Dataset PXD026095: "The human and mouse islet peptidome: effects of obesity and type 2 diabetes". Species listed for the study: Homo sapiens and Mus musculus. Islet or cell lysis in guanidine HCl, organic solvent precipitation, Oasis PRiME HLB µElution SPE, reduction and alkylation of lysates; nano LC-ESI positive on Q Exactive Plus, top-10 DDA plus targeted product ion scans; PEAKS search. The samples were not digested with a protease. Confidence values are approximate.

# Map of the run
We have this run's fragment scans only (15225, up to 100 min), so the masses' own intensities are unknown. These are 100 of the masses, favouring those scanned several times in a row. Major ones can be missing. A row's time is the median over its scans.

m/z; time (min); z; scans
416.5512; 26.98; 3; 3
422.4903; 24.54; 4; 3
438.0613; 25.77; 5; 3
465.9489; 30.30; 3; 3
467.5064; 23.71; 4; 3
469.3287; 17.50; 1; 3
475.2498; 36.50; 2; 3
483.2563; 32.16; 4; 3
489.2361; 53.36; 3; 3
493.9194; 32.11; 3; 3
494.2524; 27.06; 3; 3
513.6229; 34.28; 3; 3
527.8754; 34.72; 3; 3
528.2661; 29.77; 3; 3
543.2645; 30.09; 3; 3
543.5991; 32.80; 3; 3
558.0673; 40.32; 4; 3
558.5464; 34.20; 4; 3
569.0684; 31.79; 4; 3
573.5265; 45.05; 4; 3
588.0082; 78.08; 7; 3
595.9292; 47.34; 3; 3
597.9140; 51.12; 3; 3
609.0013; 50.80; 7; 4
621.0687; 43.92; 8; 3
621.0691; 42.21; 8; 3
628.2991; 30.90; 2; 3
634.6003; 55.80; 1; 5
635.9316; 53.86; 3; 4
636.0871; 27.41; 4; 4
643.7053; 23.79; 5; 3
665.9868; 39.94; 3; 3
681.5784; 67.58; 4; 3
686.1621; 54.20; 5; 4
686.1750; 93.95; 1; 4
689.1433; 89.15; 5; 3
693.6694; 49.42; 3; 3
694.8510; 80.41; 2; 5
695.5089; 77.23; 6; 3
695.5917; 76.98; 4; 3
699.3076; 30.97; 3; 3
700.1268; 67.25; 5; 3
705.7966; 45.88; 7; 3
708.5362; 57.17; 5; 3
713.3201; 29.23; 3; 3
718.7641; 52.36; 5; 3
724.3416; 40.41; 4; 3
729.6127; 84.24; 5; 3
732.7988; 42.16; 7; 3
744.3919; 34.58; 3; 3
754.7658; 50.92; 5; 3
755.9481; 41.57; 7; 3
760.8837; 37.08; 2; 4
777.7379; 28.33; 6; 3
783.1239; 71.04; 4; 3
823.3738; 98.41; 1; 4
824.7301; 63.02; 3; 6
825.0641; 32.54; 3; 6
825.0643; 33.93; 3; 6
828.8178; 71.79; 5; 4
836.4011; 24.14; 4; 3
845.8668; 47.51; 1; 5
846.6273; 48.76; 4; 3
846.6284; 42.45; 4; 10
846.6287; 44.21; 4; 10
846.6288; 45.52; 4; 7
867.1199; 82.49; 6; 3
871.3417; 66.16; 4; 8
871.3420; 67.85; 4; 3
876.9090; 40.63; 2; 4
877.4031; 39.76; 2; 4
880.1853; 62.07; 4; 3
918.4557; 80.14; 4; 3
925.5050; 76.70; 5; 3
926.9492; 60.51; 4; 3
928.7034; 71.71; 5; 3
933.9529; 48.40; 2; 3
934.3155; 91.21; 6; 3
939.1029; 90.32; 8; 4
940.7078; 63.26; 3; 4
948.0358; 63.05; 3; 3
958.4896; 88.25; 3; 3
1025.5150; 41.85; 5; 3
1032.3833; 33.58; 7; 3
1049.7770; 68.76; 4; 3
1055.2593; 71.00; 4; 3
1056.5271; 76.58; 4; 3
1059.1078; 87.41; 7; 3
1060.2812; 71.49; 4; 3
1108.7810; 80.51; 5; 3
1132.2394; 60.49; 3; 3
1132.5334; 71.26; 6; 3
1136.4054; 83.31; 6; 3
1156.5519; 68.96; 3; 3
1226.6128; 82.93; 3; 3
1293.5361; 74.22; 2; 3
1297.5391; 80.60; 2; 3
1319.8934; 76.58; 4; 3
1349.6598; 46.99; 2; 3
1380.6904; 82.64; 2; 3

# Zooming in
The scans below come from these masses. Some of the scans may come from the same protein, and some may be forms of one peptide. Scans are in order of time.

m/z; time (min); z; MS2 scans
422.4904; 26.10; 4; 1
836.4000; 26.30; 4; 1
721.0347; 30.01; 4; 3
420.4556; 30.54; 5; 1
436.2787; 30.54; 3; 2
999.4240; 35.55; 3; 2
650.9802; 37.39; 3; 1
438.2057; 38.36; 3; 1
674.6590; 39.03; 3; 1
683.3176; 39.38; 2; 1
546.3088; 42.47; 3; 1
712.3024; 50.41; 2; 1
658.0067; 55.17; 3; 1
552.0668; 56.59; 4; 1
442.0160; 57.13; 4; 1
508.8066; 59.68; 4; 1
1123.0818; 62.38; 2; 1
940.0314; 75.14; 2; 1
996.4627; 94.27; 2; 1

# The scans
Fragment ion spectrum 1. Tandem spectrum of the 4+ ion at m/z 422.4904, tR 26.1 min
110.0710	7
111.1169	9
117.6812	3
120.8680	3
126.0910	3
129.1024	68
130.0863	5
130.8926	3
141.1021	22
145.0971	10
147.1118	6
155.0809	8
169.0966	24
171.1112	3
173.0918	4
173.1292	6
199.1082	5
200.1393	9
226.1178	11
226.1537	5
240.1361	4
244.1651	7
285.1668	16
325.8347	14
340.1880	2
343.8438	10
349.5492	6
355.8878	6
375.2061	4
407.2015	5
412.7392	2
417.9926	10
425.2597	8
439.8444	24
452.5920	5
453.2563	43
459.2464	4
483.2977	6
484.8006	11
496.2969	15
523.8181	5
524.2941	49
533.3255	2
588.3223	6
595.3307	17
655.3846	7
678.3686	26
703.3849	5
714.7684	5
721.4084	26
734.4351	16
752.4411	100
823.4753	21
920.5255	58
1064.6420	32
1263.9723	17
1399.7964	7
Annotated peaks: imm. H = 110.0710 | y1-H2O = 129.1024 | y1-NH3 = 130.0863 | internal-AP-CO = 141.1021 | internal-AT-CO = 145.0971 | y1 = 147.1118 | internal-AT-H2O = 155.0809 | internal-AP = 169.0966 | internal-PT-CO = 171.1112 | internal-AT = 173.0918 | internal-PT = 199.1082 | y2-H2O = 200.1393 | internal-GAP = 226.1178 | internal-APA = 240.1361 | b3 = 285.1668 | b9-H2O++ = 375.2061 | internal-PTAH = 407.2015 | prec-H2O++++ = 417.9926 | a5 = 425.2597 | b5 = 453.2563 | b11-H2O++ = 459.2464 | y4 = 483.2977 | a6 = 496.2969 | b6 = 524.2941 | b7 = 595.3307 | y6 = 655.3846 | b8-H2O = 678.3686 | y7-H2O = 734.4351 | y7 = 752.4411 | y8 = 823.4753 | y9 = 920.5255
Peptide candidates:
  RGAPAAATAPAPTAHKAK [0.99]
Source protein: Histone H1.10 (H1-10, Q92522, Homo sapiens)

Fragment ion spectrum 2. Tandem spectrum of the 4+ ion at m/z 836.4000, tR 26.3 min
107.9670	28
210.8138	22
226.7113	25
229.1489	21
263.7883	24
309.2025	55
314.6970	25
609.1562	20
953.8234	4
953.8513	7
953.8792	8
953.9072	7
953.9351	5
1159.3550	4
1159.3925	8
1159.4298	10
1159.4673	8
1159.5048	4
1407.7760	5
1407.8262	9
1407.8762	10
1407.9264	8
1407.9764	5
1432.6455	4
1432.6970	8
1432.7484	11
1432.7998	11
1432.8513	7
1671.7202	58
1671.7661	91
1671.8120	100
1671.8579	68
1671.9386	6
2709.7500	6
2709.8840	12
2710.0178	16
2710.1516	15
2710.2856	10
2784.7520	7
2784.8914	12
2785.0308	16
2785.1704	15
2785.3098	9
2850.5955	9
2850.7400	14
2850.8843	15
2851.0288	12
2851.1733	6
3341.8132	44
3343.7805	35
Annotated peaks: none
Peptide candidates: unknown

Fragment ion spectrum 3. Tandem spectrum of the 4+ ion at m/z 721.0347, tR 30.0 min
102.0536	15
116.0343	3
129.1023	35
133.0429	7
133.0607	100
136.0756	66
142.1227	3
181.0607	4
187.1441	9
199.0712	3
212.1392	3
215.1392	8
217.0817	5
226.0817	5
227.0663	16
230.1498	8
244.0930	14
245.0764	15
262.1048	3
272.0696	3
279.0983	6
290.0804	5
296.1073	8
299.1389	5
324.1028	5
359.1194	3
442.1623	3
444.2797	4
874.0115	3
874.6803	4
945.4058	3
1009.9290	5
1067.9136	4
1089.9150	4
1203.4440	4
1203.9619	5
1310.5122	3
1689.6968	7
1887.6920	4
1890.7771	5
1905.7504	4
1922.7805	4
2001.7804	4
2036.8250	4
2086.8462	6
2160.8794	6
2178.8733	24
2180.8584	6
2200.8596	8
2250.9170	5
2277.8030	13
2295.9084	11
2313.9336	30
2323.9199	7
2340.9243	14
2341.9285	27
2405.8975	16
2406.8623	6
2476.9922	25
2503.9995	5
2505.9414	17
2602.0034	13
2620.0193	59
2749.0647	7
Annotated peaks: imm. E = 102.0536 | y1-NH3 = 116.0343 | imm. C(cam) = 133.0429 | y1 = 133.0607 | imm. Y = 136.0756 | a2 = 187.1441 | internal-TK-H2O = 212.1392 | b2 = 215.1392 | internal-TK = 230.1498 | y2-H2O = 244.0930 | y2-NH3 = 245.0764 | y2 = 262.1048 | internal-EC(cam)-H2O = 272.0696 | internal-YD = 279.0983 | internal-EC(cam) = 290.0804 | internal-C(cam)Y-CO = 296.1073 | internal-C(cam)Y = 324.1028 | y3-H2O = 359.1194 | internal-YYD = 442.1623 | b4 = 444.2797 | b21+++ = 874.0115 | b16++ = 945.4058 | b17++ = 1009.9290 | b21++ = 1310.5122 | b18 = 2178.8733 | a19 = 2313.9336 | b19-H2O = 2323.9199 | b19 = 2341.9285 | b21-H2O = 2602.0034 | b21 = 2620.0193 | b22 = 2749.0647
Peptide candidates:
  LTKTEC(cam)EAC(cam)NC(cam)HGKAEEC(cam)YYDEN [0.90]
Source protein: Laminin subunit alpha-2 (LAMA2, P24043, Homo sapiens)

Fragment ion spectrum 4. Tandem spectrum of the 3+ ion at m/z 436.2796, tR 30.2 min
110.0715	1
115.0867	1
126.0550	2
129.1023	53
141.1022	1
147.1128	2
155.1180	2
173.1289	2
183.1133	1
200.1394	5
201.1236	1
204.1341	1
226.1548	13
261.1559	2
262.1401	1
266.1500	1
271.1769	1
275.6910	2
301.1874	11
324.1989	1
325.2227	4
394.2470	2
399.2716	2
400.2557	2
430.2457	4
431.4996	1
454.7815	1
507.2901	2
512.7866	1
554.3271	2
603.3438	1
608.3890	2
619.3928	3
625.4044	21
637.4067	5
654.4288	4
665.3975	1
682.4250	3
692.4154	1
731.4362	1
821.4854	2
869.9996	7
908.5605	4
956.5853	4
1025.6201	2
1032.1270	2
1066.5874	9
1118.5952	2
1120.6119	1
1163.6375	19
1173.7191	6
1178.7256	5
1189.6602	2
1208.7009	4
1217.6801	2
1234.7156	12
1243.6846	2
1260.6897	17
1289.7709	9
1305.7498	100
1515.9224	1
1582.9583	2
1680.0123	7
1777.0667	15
Annotated peaks: b2-NH3 = 183.1133 | b2 = 200.1394 | y2 = 204.1341 | b3 = 271.1769 | y3 = 301.1874 | b4 = 399.2716 | y4 = 400.2557 | y9++ = 454.7815 | y6 = 625.4044 | a7 = 654.4288 | b7-NH3 = 665.3975 | b7 = 682.4250 | y9 = 908.5605 | y12 = 1178.7256
Peptide candidates:
  KAAKPSVPKVPKG [0.90]
Source protein: Histone H1.10 (H1-10, Q92522, Homo sapiens)

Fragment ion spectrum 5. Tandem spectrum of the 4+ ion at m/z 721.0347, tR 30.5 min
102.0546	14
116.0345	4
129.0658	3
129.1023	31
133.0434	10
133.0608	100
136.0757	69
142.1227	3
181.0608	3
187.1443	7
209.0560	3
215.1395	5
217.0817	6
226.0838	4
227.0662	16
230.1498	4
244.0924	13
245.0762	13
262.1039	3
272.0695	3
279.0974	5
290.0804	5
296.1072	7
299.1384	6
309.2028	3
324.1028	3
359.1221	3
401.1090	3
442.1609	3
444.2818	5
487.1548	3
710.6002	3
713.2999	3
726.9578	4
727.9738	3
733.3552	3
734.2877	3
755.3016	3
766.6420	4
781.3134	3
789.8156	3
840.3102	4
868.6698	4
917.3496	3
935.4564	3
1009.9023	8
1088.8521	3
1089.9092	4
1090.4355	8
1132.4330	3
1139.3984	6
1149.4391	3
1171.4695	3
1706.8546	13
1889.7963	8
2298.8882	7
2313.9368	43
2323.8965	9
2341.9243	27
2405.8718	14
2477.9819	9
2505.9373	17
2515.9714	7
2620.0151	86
Same precursor as scan 3. Recurring here: scan 3's b2, b4, b19, b21, y1 and y2.
Annotated peaks: imm. E = 102.0546 | y1-NH3 = 116.0345 | imm. C(cam) = 133.0434 | y1 = 133.0608 | imm. Y = 136.0757 | a2 = 187.1443 | b2 = 215.1395 | internal-TK = 230.1498 | y2-H2O = 244.0924 | y2-NH3 = 245.0762 | y2 = 262.1039 | internal-EC(cam)-H2O = 272.0695 | internal-YD = 279.0974 | internal-EC(cam) = 290.0804 | internal-C(cam)Y-CO = 296.1072 | internal-C(cam)Y = 324.1028 | y3-H2O = 359.1221 | internal-YYD = 442.1609 | b4 = 444.2818 | b18+++ = 726.9578 | b6 = 733.3552 | b13++ = 781.3134 | b19++ = 1171.4695 | b16 = 1889.7963 | a19 = 2313.9368 | b19 = 2341.9243 | b21 = 2620.0151
Peptide candidates:
  LTKTEC(cam)EAC(cam)NC(cam)HGKAEEC(cam)YYDEN [0.90]
Source protein: Laminin subunit alpha-2 (LAMA2, P24043, Homo sapiens)

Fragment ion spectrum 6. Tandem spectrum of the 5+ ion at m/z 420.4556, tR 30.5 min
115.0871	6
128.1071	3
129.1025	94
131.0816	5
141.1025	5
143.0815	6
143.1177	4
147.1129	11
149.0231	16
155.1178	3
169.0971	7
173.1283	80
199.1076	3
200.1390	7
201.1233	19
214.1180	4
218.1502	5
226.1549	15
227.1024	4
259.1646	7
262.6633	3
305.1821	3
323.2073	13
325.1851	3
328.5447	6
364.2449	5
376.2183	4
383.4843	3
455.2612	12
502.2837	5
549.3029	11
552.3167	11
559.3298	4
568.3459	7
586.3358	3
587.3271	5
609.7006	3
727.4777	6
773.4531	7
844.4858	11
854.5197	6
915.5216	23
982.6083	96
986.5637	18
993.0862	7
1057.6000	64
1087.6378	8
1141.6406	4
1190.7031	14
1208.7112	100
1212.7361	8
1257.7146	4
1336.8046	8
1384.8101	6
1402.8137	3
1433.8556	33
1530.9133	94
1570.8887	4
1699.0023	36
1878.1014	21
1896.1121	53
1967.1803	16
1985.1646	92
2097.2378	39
Annotated peaks: y1-H2O = 129.1025 | internal-PA-CO = 141.1025 | y1 = 147.1129 | internal-PA = 169.0971 | a2 = 173.1283 | internal-PE-CO = 199.1076 | y2-H2O = 200.1390 | b2 = 201.1233 | y2 = 218.1502 | internal-KP = 226.1549 | internal-PE = 227.1024 | y3 = 305.1821 | internal-PPK = 323.2073 | y4 = 376.2183 | internal-PPKPE = 549.3029 | b6 = 568.3459 | y17+++ = 609.7006 | y9 = 982.6083 | y19++ = 993.0862 | y11-H2O = 1190.7031 | y11 = 1208.7112 | y12 = 1336.8046 | y13 = 1433.8556 | y14 = 1530.9133 | y16 = 1699.0023 | y19 = 1985.1646
Peptide candidates:
  LSAKPAPPKPEPRPKKASAK [0.99]
Source protein: High mobility group nucleosome-binding domain-containing protein 4 (HMGN4, O00479, Homo sapiens)

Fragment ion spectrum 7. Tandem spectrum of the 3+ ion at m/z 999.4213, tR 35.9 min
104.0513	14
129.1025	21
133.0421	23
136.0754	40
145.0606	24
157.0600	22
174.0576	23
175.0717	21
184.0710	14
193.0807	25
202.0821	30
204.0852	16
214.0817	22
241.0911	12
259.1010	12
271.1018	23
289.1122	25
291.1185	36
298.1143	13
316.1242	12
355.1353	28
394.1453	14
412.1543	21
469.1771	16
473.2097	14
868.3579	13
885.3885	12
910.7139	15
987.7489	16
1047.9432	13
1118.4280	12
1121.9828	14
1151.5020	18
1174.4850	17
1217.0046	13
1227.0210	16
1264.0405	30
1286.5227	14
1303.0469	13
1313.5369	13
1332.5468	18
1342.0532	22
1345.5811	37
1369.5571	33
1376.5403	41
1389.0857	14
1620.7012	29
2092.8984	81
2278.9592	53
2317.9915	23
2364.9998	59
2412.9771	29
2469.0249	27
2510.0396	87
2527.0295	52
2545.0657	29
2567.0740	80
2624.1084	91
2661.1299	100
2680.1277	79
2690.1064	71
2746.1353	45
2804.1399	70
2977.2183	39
Annotated peaks: none
Peptide candidates: unidentified

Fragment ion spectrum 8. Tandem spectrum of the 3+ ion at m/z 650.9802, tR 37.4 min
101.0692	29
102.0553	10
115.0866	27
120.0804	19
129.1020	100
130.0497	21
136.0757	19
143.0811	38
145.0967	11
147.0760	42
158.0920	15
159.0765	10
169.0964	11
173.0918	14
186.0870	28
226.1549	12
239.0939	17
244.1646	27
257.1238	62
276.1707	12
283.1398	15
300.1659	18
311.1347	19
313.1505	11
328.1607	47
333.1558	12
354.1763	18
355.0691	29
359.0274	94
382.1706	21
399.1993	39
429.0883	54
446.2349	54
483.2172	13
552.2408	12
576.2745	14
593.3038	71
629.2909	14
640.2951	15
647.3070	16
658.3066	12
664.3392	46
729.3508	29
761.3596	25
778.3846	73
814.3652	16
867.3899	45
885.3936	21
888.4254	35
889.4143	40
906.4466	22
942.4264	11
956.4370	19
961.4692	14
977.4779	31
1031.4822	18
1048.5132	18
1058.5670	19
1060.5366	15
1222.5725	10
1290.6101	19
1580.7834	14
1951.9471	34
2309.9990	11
Annotated peaks: imm. Q = 101.0692 | a2 = 115.0866 | imm. F = 120.0804 | y1-NH3 = 130.0497 | b2 = 143.0811 | internal-TA-CO = 145.0967 | y1 = 147.0760 | internal-AN-CO = 158.0920 | internal-AS = 159.0765 | internal-TA = 173.0918 | internal-AN = 186.0870 | b3 = 257.1238 | internal-FK = 276.1707 | a4 = 300.1659 | b4-NH3 = 311.1347 | b4 = 328.1607 | internal-NAF = 333.1558 | b5-NH3 = 382.1706 | b5 = 399.1993 | y4 = 446.2349 | y5-NH3 = 576.2745 | y5 = 593.3038 | y13++ = 647.3070 | y6 = 664.3392 | b9 = 729.3508 | y7-NH3 = 761.3596 | y7 = 778.3846 | y8-NH3 = 889.4143 | y8 = 906.4466 | b12-H2O = 956.4370 | y9 = 977.4779 | y10-NH3 = 1031.4822 | y10 = 1048.5132 | y12 = 1222.5725
Peptide candidates:
  AANAASTAASSAAQNAFKGNQ [0.99]
Source protein: Secretory carrier-associated membrane protein 1 (SCAMP1, O15126, Homo sapiens)

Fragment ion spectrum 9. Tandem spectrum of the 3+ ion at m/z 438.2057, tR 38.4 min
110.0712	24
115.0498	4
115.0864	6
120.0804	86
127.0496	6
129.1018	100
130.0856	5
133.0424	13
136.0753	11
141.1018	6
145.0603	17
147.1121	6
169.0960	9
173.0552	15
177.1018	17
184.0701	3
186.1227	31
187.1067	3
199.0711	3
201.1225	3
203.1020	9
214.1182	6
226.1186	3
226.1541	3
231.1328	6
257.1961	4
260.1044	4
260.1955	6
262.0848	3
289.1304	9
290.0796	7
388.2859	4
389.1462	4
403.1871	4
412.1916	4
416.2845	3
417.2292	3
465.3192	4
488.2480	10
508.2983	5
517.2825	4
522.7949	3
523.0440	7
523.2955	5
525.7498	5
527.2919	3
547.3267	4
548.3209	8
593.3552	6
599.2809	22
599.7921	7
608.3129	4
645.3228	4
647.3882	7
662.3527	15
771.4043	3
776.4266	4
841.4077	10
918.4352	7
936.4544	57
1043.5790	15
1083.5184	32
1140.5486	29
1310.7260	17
Annotated peaks: imm. F = 120.0804 | imm. C(cam) = 133.0424 | a2 = 145.0603 | b2 = 173.0552 | y2 = 260.1955 | y3 = 388.2859 | internal-C(cam)EV = 389.1462 | y4 = 548.3209 | y10++ = 599.2809 | y5 = 647.3882 | y6 = 776.4266 | y7-H2O = 918.4352 | y7 = 936.4544 | y8 = 1083.5184 | y9 = 1140.5486
Peptide candidates:
  DGGFC(cam)EVC(cam)KKL [0.99]
Source protein: Prosaposin (PSAP, P07602, Homo sapiens)

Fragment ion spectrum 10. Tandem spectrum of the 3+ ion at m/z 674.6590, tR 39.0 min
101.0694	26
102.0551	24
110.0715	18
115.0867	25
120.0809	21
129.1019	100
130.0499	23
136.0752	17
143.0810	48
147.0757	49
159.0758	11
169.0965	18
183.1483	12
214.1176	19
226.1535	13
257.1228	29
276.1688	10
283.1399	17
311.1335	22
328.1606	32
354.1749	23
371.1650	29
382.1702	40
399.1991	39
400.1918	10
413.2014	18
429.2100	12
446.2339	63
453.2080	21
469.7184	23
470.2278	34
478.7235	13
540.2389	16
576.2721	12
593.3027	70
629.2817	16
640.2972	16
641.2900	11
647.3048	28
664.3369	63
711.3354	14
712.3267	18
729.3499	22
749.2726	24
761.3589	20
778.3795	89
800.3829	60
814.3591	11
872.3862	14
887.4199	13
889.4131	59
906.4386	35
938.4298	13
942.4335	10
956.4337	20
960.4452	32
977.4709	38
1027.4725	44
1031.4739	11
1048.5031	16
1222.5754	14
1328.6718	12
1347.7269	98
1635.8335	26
Compared with scan 8, the neutral mass is about 71.04 Da heavier. Recurring here: scan 8's y5, y6, y7, y8, y9, y10, y12 and y13++. Shifted by that mass: scan 8's b3 to 328.1606 (b4 here), b4 to 399.1991 (b5 here), b5 to 470.2278 (b6 here), b9 to 800.3829 (b10 here).
Annotated peaks: imm. Q = 101.0694 | a2 = 115.0867 | imm. F = 120.0809 | y1-NH3 = 130.0499 | b2 = 143.0810 | y1 = 147.0757 | internal-AS = 159.0758 | b3 = 214.1176 | internal-AAN = 257.1228 | internal-FK = 276.1688 | b4-NH3 = 311.1335 | b4 = 328.1606 | b5-NH3 = 382.1702 | b5 = 399.1991 | y4-NH3 = 429.2100 | y4 = 446.2339 | b6-NH3 = 453.2080 | b6 = 470.2278 | b7-NH3 = 540.2389 | y5-NH3 = 576.2721 | y5 = 593.3027 | b8-H2O = 640.2972 | b8-NH3 = 641.2900 | y13++ = 647.3048 | y6 = 664.3369 | b9-H2O = 711.3354 | b9-NH3 = 712.3267 | b9 = 729.3499 | y7-NH3 = 761.3589 | y7 = 778.3795 | b10 = 800.3829 | b11 = 887.4199 | y8-NH3 = 889.4131 | y8 = 906.4386 | b12-H2O = 956.4337 | y9-NH3 = 960.4452 | y9 = 977.4709 | b13-H2O = 1027.4725 | y10-NH3 = 1031.4739 | y10 = 1048.5031 | y12 = 1222.5754
Peptide candidates:
  AAANAASTAASSAAQNAFKGNQ [0.99]
Source protein: Secretory carrier-associated membrane protein 1 (SCAMP1, O15126, Homo sapiens)

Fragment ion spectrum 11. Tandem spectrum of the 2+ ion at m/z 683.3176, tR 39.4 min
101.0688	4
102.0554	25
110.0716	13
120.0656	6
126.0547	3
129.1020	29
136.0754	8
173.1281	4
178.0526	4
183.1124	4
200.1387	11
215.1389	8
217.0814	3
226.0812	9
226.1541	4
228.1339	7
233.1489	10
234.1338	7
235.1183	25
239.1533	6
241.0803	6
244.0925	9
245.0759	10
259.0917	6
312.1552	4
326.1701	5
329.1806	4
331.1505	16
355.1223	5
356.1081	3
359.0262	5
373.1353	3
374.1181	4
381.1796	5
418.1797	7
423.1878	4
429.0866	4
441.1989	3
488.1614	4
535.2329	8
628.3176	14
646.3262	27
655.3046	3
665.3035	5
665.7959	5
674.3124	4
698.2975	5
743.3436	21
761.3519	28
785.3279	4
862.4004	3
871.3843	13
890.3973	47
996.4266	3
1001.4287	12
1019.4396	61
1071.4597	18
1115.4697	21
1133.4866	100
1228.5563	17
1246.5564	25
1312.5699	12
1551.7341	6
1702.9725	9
Annotated peaks: y1-H2O = 102.0554 | imm. H = 110.0716 | y1 = 120.0656 | internal-NL-CO = 200.1387 | y2-H2O = 215.1389 | internal-DE-CO = 217.0814 | internal-EN-H2O = 226.0812 | internal-NL = 228.1339 | y2 = 233.1489 | b2 = 235.1183 | internal-EE-H2O = 241.0803 | internal-EN = 244.0925 | internal-DE = 245.0759 | internal-EE = 259.0917 | internal-PLD = 326.1701 | y3-H2O = 329.1806 | b3-H2O = 331.1505 | internal-EEN-H2O = 355.1223 | internal-DEE-H2O = 356.1081 | internal-EEN = 373.1353 | internal-DEE = 374.1181 | b7++ = 381.1796 | b4-H2O = 418.1797 | internal-DEEN = 488.1614 | b6-H2O = 628.3176 | b6 = 646.3262 | prec-H2O++ = 674.3124 | internal-PLDEEN = 698.2975 | b7-H2O = 743.3436 | b7 = 761.3519 | a8 = 862.4004 | b8 = 890.3973 | b9-H2O = 1001.4287 | b9 = 1019.4396 | b10-H2O = 1115.4697 | b10 = 1133.4866 | y11 = 1228.5563 | b11 = 1246.5564
Peptide candidates:
  HPNSPLDEENLT [0.99]
Source protein: Alpha-1-antichymotrypsin (SERPINA3, P01011, Homo sapiens)

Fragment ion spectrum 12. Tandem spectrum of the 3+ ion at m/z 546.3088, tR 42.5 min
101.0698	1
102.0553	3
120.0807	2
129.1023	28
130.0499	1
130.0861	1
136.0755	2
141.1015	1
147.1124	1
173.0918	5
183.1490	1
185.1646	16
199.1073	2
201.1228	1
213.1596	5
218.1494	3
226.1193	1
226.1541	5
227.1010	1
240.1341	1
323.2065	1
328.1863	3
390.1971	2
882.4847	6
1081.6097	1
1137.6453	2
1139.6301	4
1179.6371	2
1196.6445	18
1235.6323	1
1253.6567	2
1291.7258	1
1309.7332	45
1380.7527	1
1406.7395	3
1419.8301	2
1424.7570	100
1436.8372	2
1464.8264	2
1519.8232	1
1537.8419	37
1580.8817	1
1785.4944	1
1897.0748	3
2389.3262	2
Annotated peaks: imm. Q = 101.0698 | y2 = 173.0918 | a2 = 185.1646 | b2 = 213.1596 | b3 = 328.1863 | y11 = 1139.6301 | y12 = 1196.6445 | y13-H2O = 1291.7258 | y13 = 1309.7332 | y14-H2O = 1406.7395 | y14 = 1424.7570 | a14 = 1436.8372 | b14 = 1464.8264 | y15-H2O = 1519.8232 | y15 = 1537.8419
Peptide candidates:
  VLDLGPITRRGAQSPG [0.90]
Source protein: Pancreatic secretory granule membrane major glycoprotein GP2 (GP2, P55259, Homo sapiens)

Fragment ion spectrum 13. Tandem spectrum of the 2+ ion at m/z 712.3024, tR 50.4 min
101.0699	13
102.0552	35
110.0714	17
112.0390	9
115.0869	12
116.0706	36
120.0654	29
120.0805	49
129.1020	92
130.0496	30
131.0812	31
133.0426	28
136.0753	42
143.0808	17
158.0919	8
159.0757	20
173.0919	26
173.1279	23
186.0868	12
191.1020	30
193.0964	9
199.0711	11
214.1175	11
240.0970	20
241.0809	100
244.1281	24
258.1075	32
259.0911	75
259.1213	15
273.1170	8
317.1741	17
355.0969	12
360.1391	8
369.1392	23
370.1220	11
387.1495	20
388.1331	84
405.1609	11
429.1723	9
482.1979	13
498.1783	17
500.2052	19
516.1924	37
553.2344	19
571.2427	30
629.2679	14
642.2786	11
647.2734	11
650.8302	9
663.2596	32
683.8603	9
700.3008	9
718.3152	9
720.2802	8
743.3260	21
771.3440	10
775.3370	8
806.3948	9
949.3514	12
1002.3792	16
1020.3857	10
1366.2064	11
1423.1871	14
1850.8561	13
Annotated peaks: imm. Q = 101.0699 | a1 = 102.0552 | internal-AA-CO = 115.0869 | y1 = 120.0654 | imm. F = 120.0805 | b1 = 130.0496 | internal-AA = 143.0808 | y2-H2O = 173.0919 | y2 = 191.1020 | internal-AAA = 214.1175 | internal-EQ-H2O = 240.0970 | b2-H2O = 241.0809 | y3-H2O = 244.1281 | internal-EQ = 258.1075 | b2 = 259.0911 | a3 = 360.1391 | internal-EEQ-H2O = 369.1392 | b3-H2O = 370.1220 | internal-EEQ = 387.1495 | b3 = 388.1331 | b4-H2O = 498.1783 | b4 = 516.1924 | b5 = 663.2596 | b6 = 720.2802 | y10-H2O = 743.3260 | b9 = 949.3514 | b10-H2O = 1002.3792 | b10 = 1020.3857
Peptide candidates:
  (ac)-SEEQFGGDGAAAAAT [0.99]
Source protein: Heterogeneous nuclear ribonucleoprotein D0 (HNRNPD, Q14103, Homo sapiens)

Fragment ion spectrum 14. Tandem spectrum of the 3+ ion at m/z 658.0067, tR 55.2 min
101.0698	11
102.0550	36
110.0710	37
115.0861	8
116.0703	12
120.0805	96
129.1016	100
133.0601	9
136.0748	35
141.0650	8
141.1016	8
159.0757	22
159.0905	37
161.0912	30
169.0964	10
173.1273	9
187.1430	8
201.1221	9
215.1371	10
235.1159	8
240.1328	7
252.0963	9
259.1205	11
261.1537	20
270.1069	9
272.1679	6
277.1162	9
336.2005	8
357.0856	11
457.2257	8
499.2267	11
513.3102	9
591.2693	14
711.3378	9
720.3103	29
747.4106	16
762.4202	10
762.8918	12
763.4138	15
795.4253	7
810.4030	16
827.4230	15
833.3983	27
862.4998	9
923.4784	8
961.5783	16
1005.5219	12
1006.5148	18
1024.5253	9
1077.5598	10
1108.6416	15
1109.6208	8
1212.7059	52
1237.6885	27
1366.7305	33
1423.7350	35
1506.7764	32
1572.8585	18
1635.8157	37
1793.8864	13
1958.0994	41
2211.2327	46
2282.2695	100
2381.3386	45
Annotated peaks: imm. E = 102.0550 | imm. H = 110.0710 | imm. F = 120.0805 | y2 = 161.0912 | b3 = 336.2005 | b14++ = 762.8918 | b15++ = 827.4230 | b8 = 862.4998 | b9 = 961.5783 | b10 = 1108.6416 | b11 = 1237.6885 | b12 = 1366.7305 | b13 = 1423.7350 | b14-H2O = 1506.7764 | b15-H2O = 1635.8157 | b17-H2O = 1793.8864
Peptide candidates:
  VVHKAVLDVFEEGTEASAA [0.99]
Source protein: Alpha-1-antichymotrypsin (SERPINA3, P01011, Homo sapiens)

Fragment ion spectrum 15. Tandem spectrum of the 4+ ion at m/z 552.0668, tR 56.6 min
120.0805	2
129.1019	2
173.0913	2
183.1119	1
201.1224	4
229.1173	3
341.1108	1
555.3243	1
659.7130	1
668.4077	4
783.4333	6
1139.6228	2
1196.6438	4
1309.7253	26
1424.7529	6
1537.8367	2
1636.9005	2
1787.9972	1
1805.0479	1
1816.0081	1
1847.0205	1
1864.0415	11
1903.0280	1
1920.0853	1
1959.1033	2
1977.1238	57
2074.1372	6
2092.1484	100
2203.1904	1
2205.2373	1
Compared with scan 12, the neutral mass is about 568.33 Da heavier. Shared peaks include scan 12's y2, y11, y12, y13, y14 and y15.
Annotated peaks: y2 = 173.0913 | a2 = 201.1224 | b2 = 229.1173 | y19+++ = 659.7130 | b6 = 668.4077 | y11 = 1139.6228 | y12 = 1196.6438 | y13 = 1309.7253 | y14 = 1424.7529 | y15 = 1537.8367 | y16 = 1636.9005 | y18-NH3 = 1847.0205 | y18 = 1864.0415 | y19-H2O = 1959.1033 | y19 = 1977.1238 | y20-H2O = 2074.1372 | y20 = 2092.1484 | prec = 2205.2373
Peptide candidates:
  IDLARVLDLGPITRRGAQSPG [0.99]
Source protein: Pancreatic secretory granule membrane major glycoprotein GP2 (GP2, P55259, Homo sapiens)

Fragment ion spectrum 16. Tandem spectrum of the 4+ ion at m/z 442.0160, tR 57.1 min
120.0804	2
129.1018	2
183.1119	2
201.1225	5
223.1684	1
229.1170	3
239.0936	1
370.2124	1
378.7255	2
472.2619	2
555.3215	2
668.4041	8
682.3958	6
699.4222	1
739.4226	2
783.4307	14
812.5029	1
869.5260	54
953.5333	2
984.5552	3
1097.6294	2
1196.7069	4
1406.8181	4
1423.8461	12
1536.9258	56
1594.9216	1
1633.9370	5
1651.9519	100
Against scan 15, this peptide measures about 440.20 Da lighter. The peaks in common include scan 15's b2 and b6. Shifted by that mass: that scan's y11 to 699.4222 (y6 here), y13 to 869.5260 (y8 here), y14 to 984.5552 (y9 here), y15 to 1097.6294 (y10 here), y16 to 1196.7069 (y11 here).
Annotated peaks: a2 = 201.1225 | b2 = 229.1170 | y7-NH3++ = 370.2124 | y7++ = 378.7255 | y4-NH3 = 472.2619 | b6 = 668.4041 | y6-NH3 = 682.3958 | y6 = 699.4222 | y7-NH3 = 739.4226 | y8 = 869.5260 | y9 = 984.5552 | y10 = 1097.6294 | y11 = 1196.7069 | y13-NH3 = 1406.8181 | y13 = 1423.8461 | y14 = 1536.9258 | y15-H2O = 1633.9370 | y15 = 1651.9519
Peptide candidates:
  IDLARVLDLGPITRRG [0.99]
Source protein: Pancreatic secretory granule membrane major glycoprotein GP2 (GP2, P55259, Homo sapiens)

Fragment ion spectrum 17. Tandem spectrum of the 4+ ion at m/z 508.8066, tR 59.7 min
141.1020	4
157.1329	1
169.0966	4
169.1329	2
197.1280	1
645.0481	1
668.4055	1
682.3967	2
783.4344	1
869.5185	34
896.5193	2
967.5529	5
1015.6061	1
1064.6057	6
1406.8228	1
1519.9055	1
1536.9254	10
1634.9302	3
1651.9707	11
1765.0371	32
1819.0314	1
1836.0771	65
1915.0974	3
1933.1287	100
Annotated peaks: internal-PA-CO = 141.1020 | internal-PA = 169.0966 | a2 = 169.1329 | b2 = 197.1280 | y18+++ = 645.0481 | y6-NH3 = 682.3967 | y13-NH3 = 1406.8228 | y14-NH3 = 1519.9055 | y14 = 1536.9254 | y15-NH3 = 1634.9302 | y16 = 1765.0371 | y17 = 1836.0771 | y18 = 1933.1287
Peptide candidates:
  VPAIDLARVLDLGPITRRG [0.90]
Source protein: Pancreatic secretory granule membrane major glycoprotein GP2 (GP2, P55259, Homo sapiens)

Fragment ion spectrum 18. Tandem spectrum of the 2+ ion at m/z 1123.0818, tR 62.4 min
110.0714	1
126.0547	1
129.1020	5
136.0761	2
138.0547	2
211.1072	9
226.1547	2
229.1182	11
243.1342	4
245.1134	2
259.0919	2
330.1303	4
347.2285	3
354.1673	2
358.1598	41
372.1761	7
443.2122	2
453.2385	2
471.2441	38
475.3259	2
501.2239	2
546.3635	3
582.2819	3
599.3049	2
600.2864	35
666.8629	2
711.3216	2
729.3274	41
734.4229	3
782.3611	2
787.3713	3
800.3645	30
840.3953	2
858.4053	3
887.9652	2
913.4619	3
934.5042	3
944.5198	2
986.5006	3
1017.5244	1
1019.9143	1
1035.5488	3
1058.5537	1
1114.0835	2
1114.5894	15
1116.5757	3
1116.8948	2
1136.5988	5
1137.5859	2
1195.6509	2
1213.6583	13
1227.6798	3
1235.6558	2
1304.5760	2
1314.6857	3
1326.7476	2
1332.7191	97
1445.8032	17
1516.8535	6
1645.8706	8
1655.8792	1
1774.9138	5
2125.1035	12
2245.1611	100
Annotated peaks: b2-H2O = 211.1072 | b2 = 229.1182 | internal-EL = 243.1342 | internal-EE = 259.0919 | internal-EEA = 330.1303 | y3 = 347.2285 | internal-ELE-H2O = 354.1673 | b3 = 358.1598 | internal-ELE = 372.1761 | internal-LEEA = 443.2122 | b4-H2O = 453.2385 | b4 = 471.2441 | y4 = 475.3259 | y5 = 546.3635 | b5-H2O = 582.2819 | internal-PVTTAE = 599.3049 | b5 = 600.2864 | y13++ = 666.8629 | b6-H2O = 711.3216 | b6 = 729.3274 | y7 = 734.4229 | b7-H2O = 782.3611 | b7 = 800.3645 | y17++ = 887.9652 | b8 = 913.4619 | y9 = 934.5042 | y18++ = 944.5198 | y10-H2O = 1017.5244 | y10 = 1035.5488 | y20++ = 1058.5537 | prec-H2O++ = 1114.0835 | y11 = 1136.5988 | y12 = 1235.6558 | y13 = 1332.7191 | y14 = 1445.8032 | y15 = 1516.8535 | y16 = 1645.8706 | y17 = 1774.9138 | prec = 2245.1611
Peptide candidates:
  (ac)-SVELEEALPVTTAEGMAKKVT [0.99]
Source protein: Histone H1.10 (H1-10, Q92522, Homo sapiens)

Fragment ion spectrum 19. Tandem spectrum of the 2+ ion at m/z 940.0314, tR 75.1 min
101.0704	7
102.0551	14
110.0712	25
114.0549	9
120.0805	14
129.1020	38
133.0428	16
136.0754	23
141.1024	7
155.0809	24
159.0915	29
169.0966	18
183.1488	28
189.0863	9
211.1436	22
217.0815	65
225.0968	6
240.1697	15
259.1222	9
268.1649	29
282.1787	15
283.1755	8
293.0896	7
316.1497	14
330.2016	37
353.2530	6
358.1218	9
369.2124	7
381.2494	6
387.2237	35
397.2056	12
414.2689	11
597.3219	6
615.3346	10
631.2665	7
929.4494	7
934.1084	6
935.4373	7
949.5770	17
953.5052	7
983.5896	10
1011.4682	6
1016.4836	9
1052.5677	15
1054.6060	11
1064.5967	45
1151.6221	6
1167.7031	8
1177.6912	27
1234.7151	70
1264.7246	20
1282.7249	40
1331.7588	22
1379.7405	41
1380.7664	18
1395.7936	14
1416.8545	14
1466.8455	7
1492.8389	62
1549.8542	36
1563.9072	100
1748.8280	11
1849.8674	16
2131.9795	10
Annotated peaks: y1-H2O = 102.0551 | internal-PA-CO = 141.1024 | internal-GP = 155.0809 | internal-PA = 169.0966 | internal-PI-CO = 183.1488 | a2 = 189.0863 | internal-PI = 211.1436 | b2 = 217.0815 | internal-VPA = 268.1649 | internal-PAI = 282.1787 | b3 = 316.1497 | y3 = 330.2016 | y4-H2O = 369.2124 | internal-VPAI = 381.2494 | y4 = 387.2237 | internal-EVPA = 397.2056 | b6 = 597.3219 | y6 = 615.3346 | y9 = 983.5896 | b10 = 1052.5677 | y10 = 1054.6060 | b11 = 1151.6221 | y11 = 1167.7031 | b12 = 1264.7246 | y12 = 1282.7249 | b13 = 1379.7405 | y13 = 1395.7936 | y14 = 1466.8455 | b14 = 1492.8389 | b15 = 1549.8542 | y15 = 1563.9072
Peptide candidates:
  SEVPAIDLARVLDLGPIT [0.99]
Source protein: Pancreatic secretory granule membrane major glycoprotein GP2 (GP2, P55259, Homo sapiens)

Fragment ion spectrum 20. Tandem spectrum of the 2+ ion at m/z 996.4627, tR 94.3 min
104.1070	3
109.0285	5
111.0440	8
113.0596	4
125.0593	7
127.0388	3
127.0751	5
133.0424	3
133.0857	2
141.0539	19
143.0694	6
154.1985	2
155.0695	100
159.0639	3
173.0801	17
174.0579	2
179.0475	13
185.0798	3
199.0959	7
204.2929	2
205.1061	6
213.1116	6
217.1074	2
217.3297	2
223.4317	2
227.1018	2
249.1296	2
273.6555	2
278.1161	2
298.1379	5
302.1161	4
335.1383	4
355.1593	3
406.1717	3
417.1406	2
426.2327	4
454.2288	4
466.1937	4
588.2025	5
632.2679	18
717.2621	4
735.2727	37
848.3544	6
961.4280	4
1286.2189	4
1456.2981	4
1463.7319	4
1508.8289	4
Annotated peaks: imm. C(cam) = 133.0424 | b1 = 174.0579 | y1 = 179.0475 | y2 = 278.1161 | internal-PEA = 298.1379 | b2 = 302.1161 | y3 = 335.1383 | internal-QPE = 355.1593 | y4 = 406.1717 | b3 = 417.1406 | internal-PEAGV = 454.2288 | b5 = 588.2025 | y6 = 632.2679 | b6-H2O = 717.2621 | b6 = 735.2727 | b7 = 848.3544 | b8 = 961.4280
Peptide candidates:
  (ac)-MQDGNFLLSALQPEAGVC(cam) [0.99]
Source protein: Plakophilin-3 (PKP3, Q9Y446, Homo sapiens)

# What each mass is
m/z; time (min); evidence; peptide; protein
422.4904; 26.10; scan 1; RGAPAAATAPAPTAHKAK; H1-10
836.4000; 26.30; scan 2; no label; -
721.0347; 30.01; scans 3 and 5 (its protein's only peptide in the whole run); LTKTEC(cam)EAC(cam)NC(cam)HGKAEEC(cam)YYDEN; LAMA2 (rests on one peptide)
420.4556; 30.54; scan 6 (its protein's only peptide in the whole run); LSAKPAPPKPEPRPKKASAK; HMGN4 (rests on one peptide)
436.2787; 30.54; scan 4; KAAKPSVPKVPKG; H1-10
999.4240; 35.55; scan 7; no label; -
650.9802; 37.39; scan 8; AANAASTAASSAAQNAFKGNQ; SCAMP1
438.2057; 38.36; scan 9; DGGFC(cam)EVC(cam)KKL; PSAP
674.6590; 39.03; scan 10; AAANAASTAASSAAQNAFKGNQ; SCAMP1
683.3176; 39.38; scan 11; HPNSPLDEENLT; SERPINA3
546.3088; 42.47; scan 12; VLDLGPITRRGAQSPG; GP2
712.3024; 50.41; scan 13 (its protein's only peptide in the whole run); (ac)-SEEQFGGDGAAAAAT; HNRNPD (rests on one peptide)
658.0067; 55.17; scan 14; VVHKAVLDVFEEGTEASAA; SERPINA3
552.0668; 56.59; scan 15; IDLARVLDLGPITRRGAQSPG; GP2
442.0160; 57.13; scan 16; IDLARVLDLGPITRRG; GP2
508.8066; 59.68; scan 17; VPAIDLARVLDLGPITRRG; GP2
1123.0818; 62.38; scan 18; (ac)-SVELEEALPVTTAEGMAKKVT; H1-10
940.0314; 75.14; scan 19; SEVPAIDLARVLDLGPIT; GP2
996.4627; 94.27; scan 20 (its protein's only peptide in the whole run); (ac)-MQDGNFLLSALQPEAGVC(cam); PKP3 (rests on one peptide)

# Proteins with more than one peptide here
- Scans 1, 4 and 18: 3 peptides of Histone H1.10 (H1-10, Q92522, Homo sapiens). These scans cover residues 2-22, 128-145 and 199-211 of its 213 residues.
- Scans 8 and 10: 2 peptides of Secretory carrier-associated membrane protein 1 (SCAMP1, O15126, Homo sapiens). These scans cover residues 316-337 of its 338 residues.
- Scans 11 and 14: 2 peptides of Alpha-1-antichymotrypsin (SERPINA3, P01011, Homo sapiens). These scans cover residues 24-35 and 357-375 of its 423 residues.
- Scans 12, 15, 16, 17 and 19: 5 peptides of Pancreatic secretory granule membrane major glycoprotein GP2 (GP2, P55259, Homo sapiens). These scans cover residues 484-509 of its 537 residues.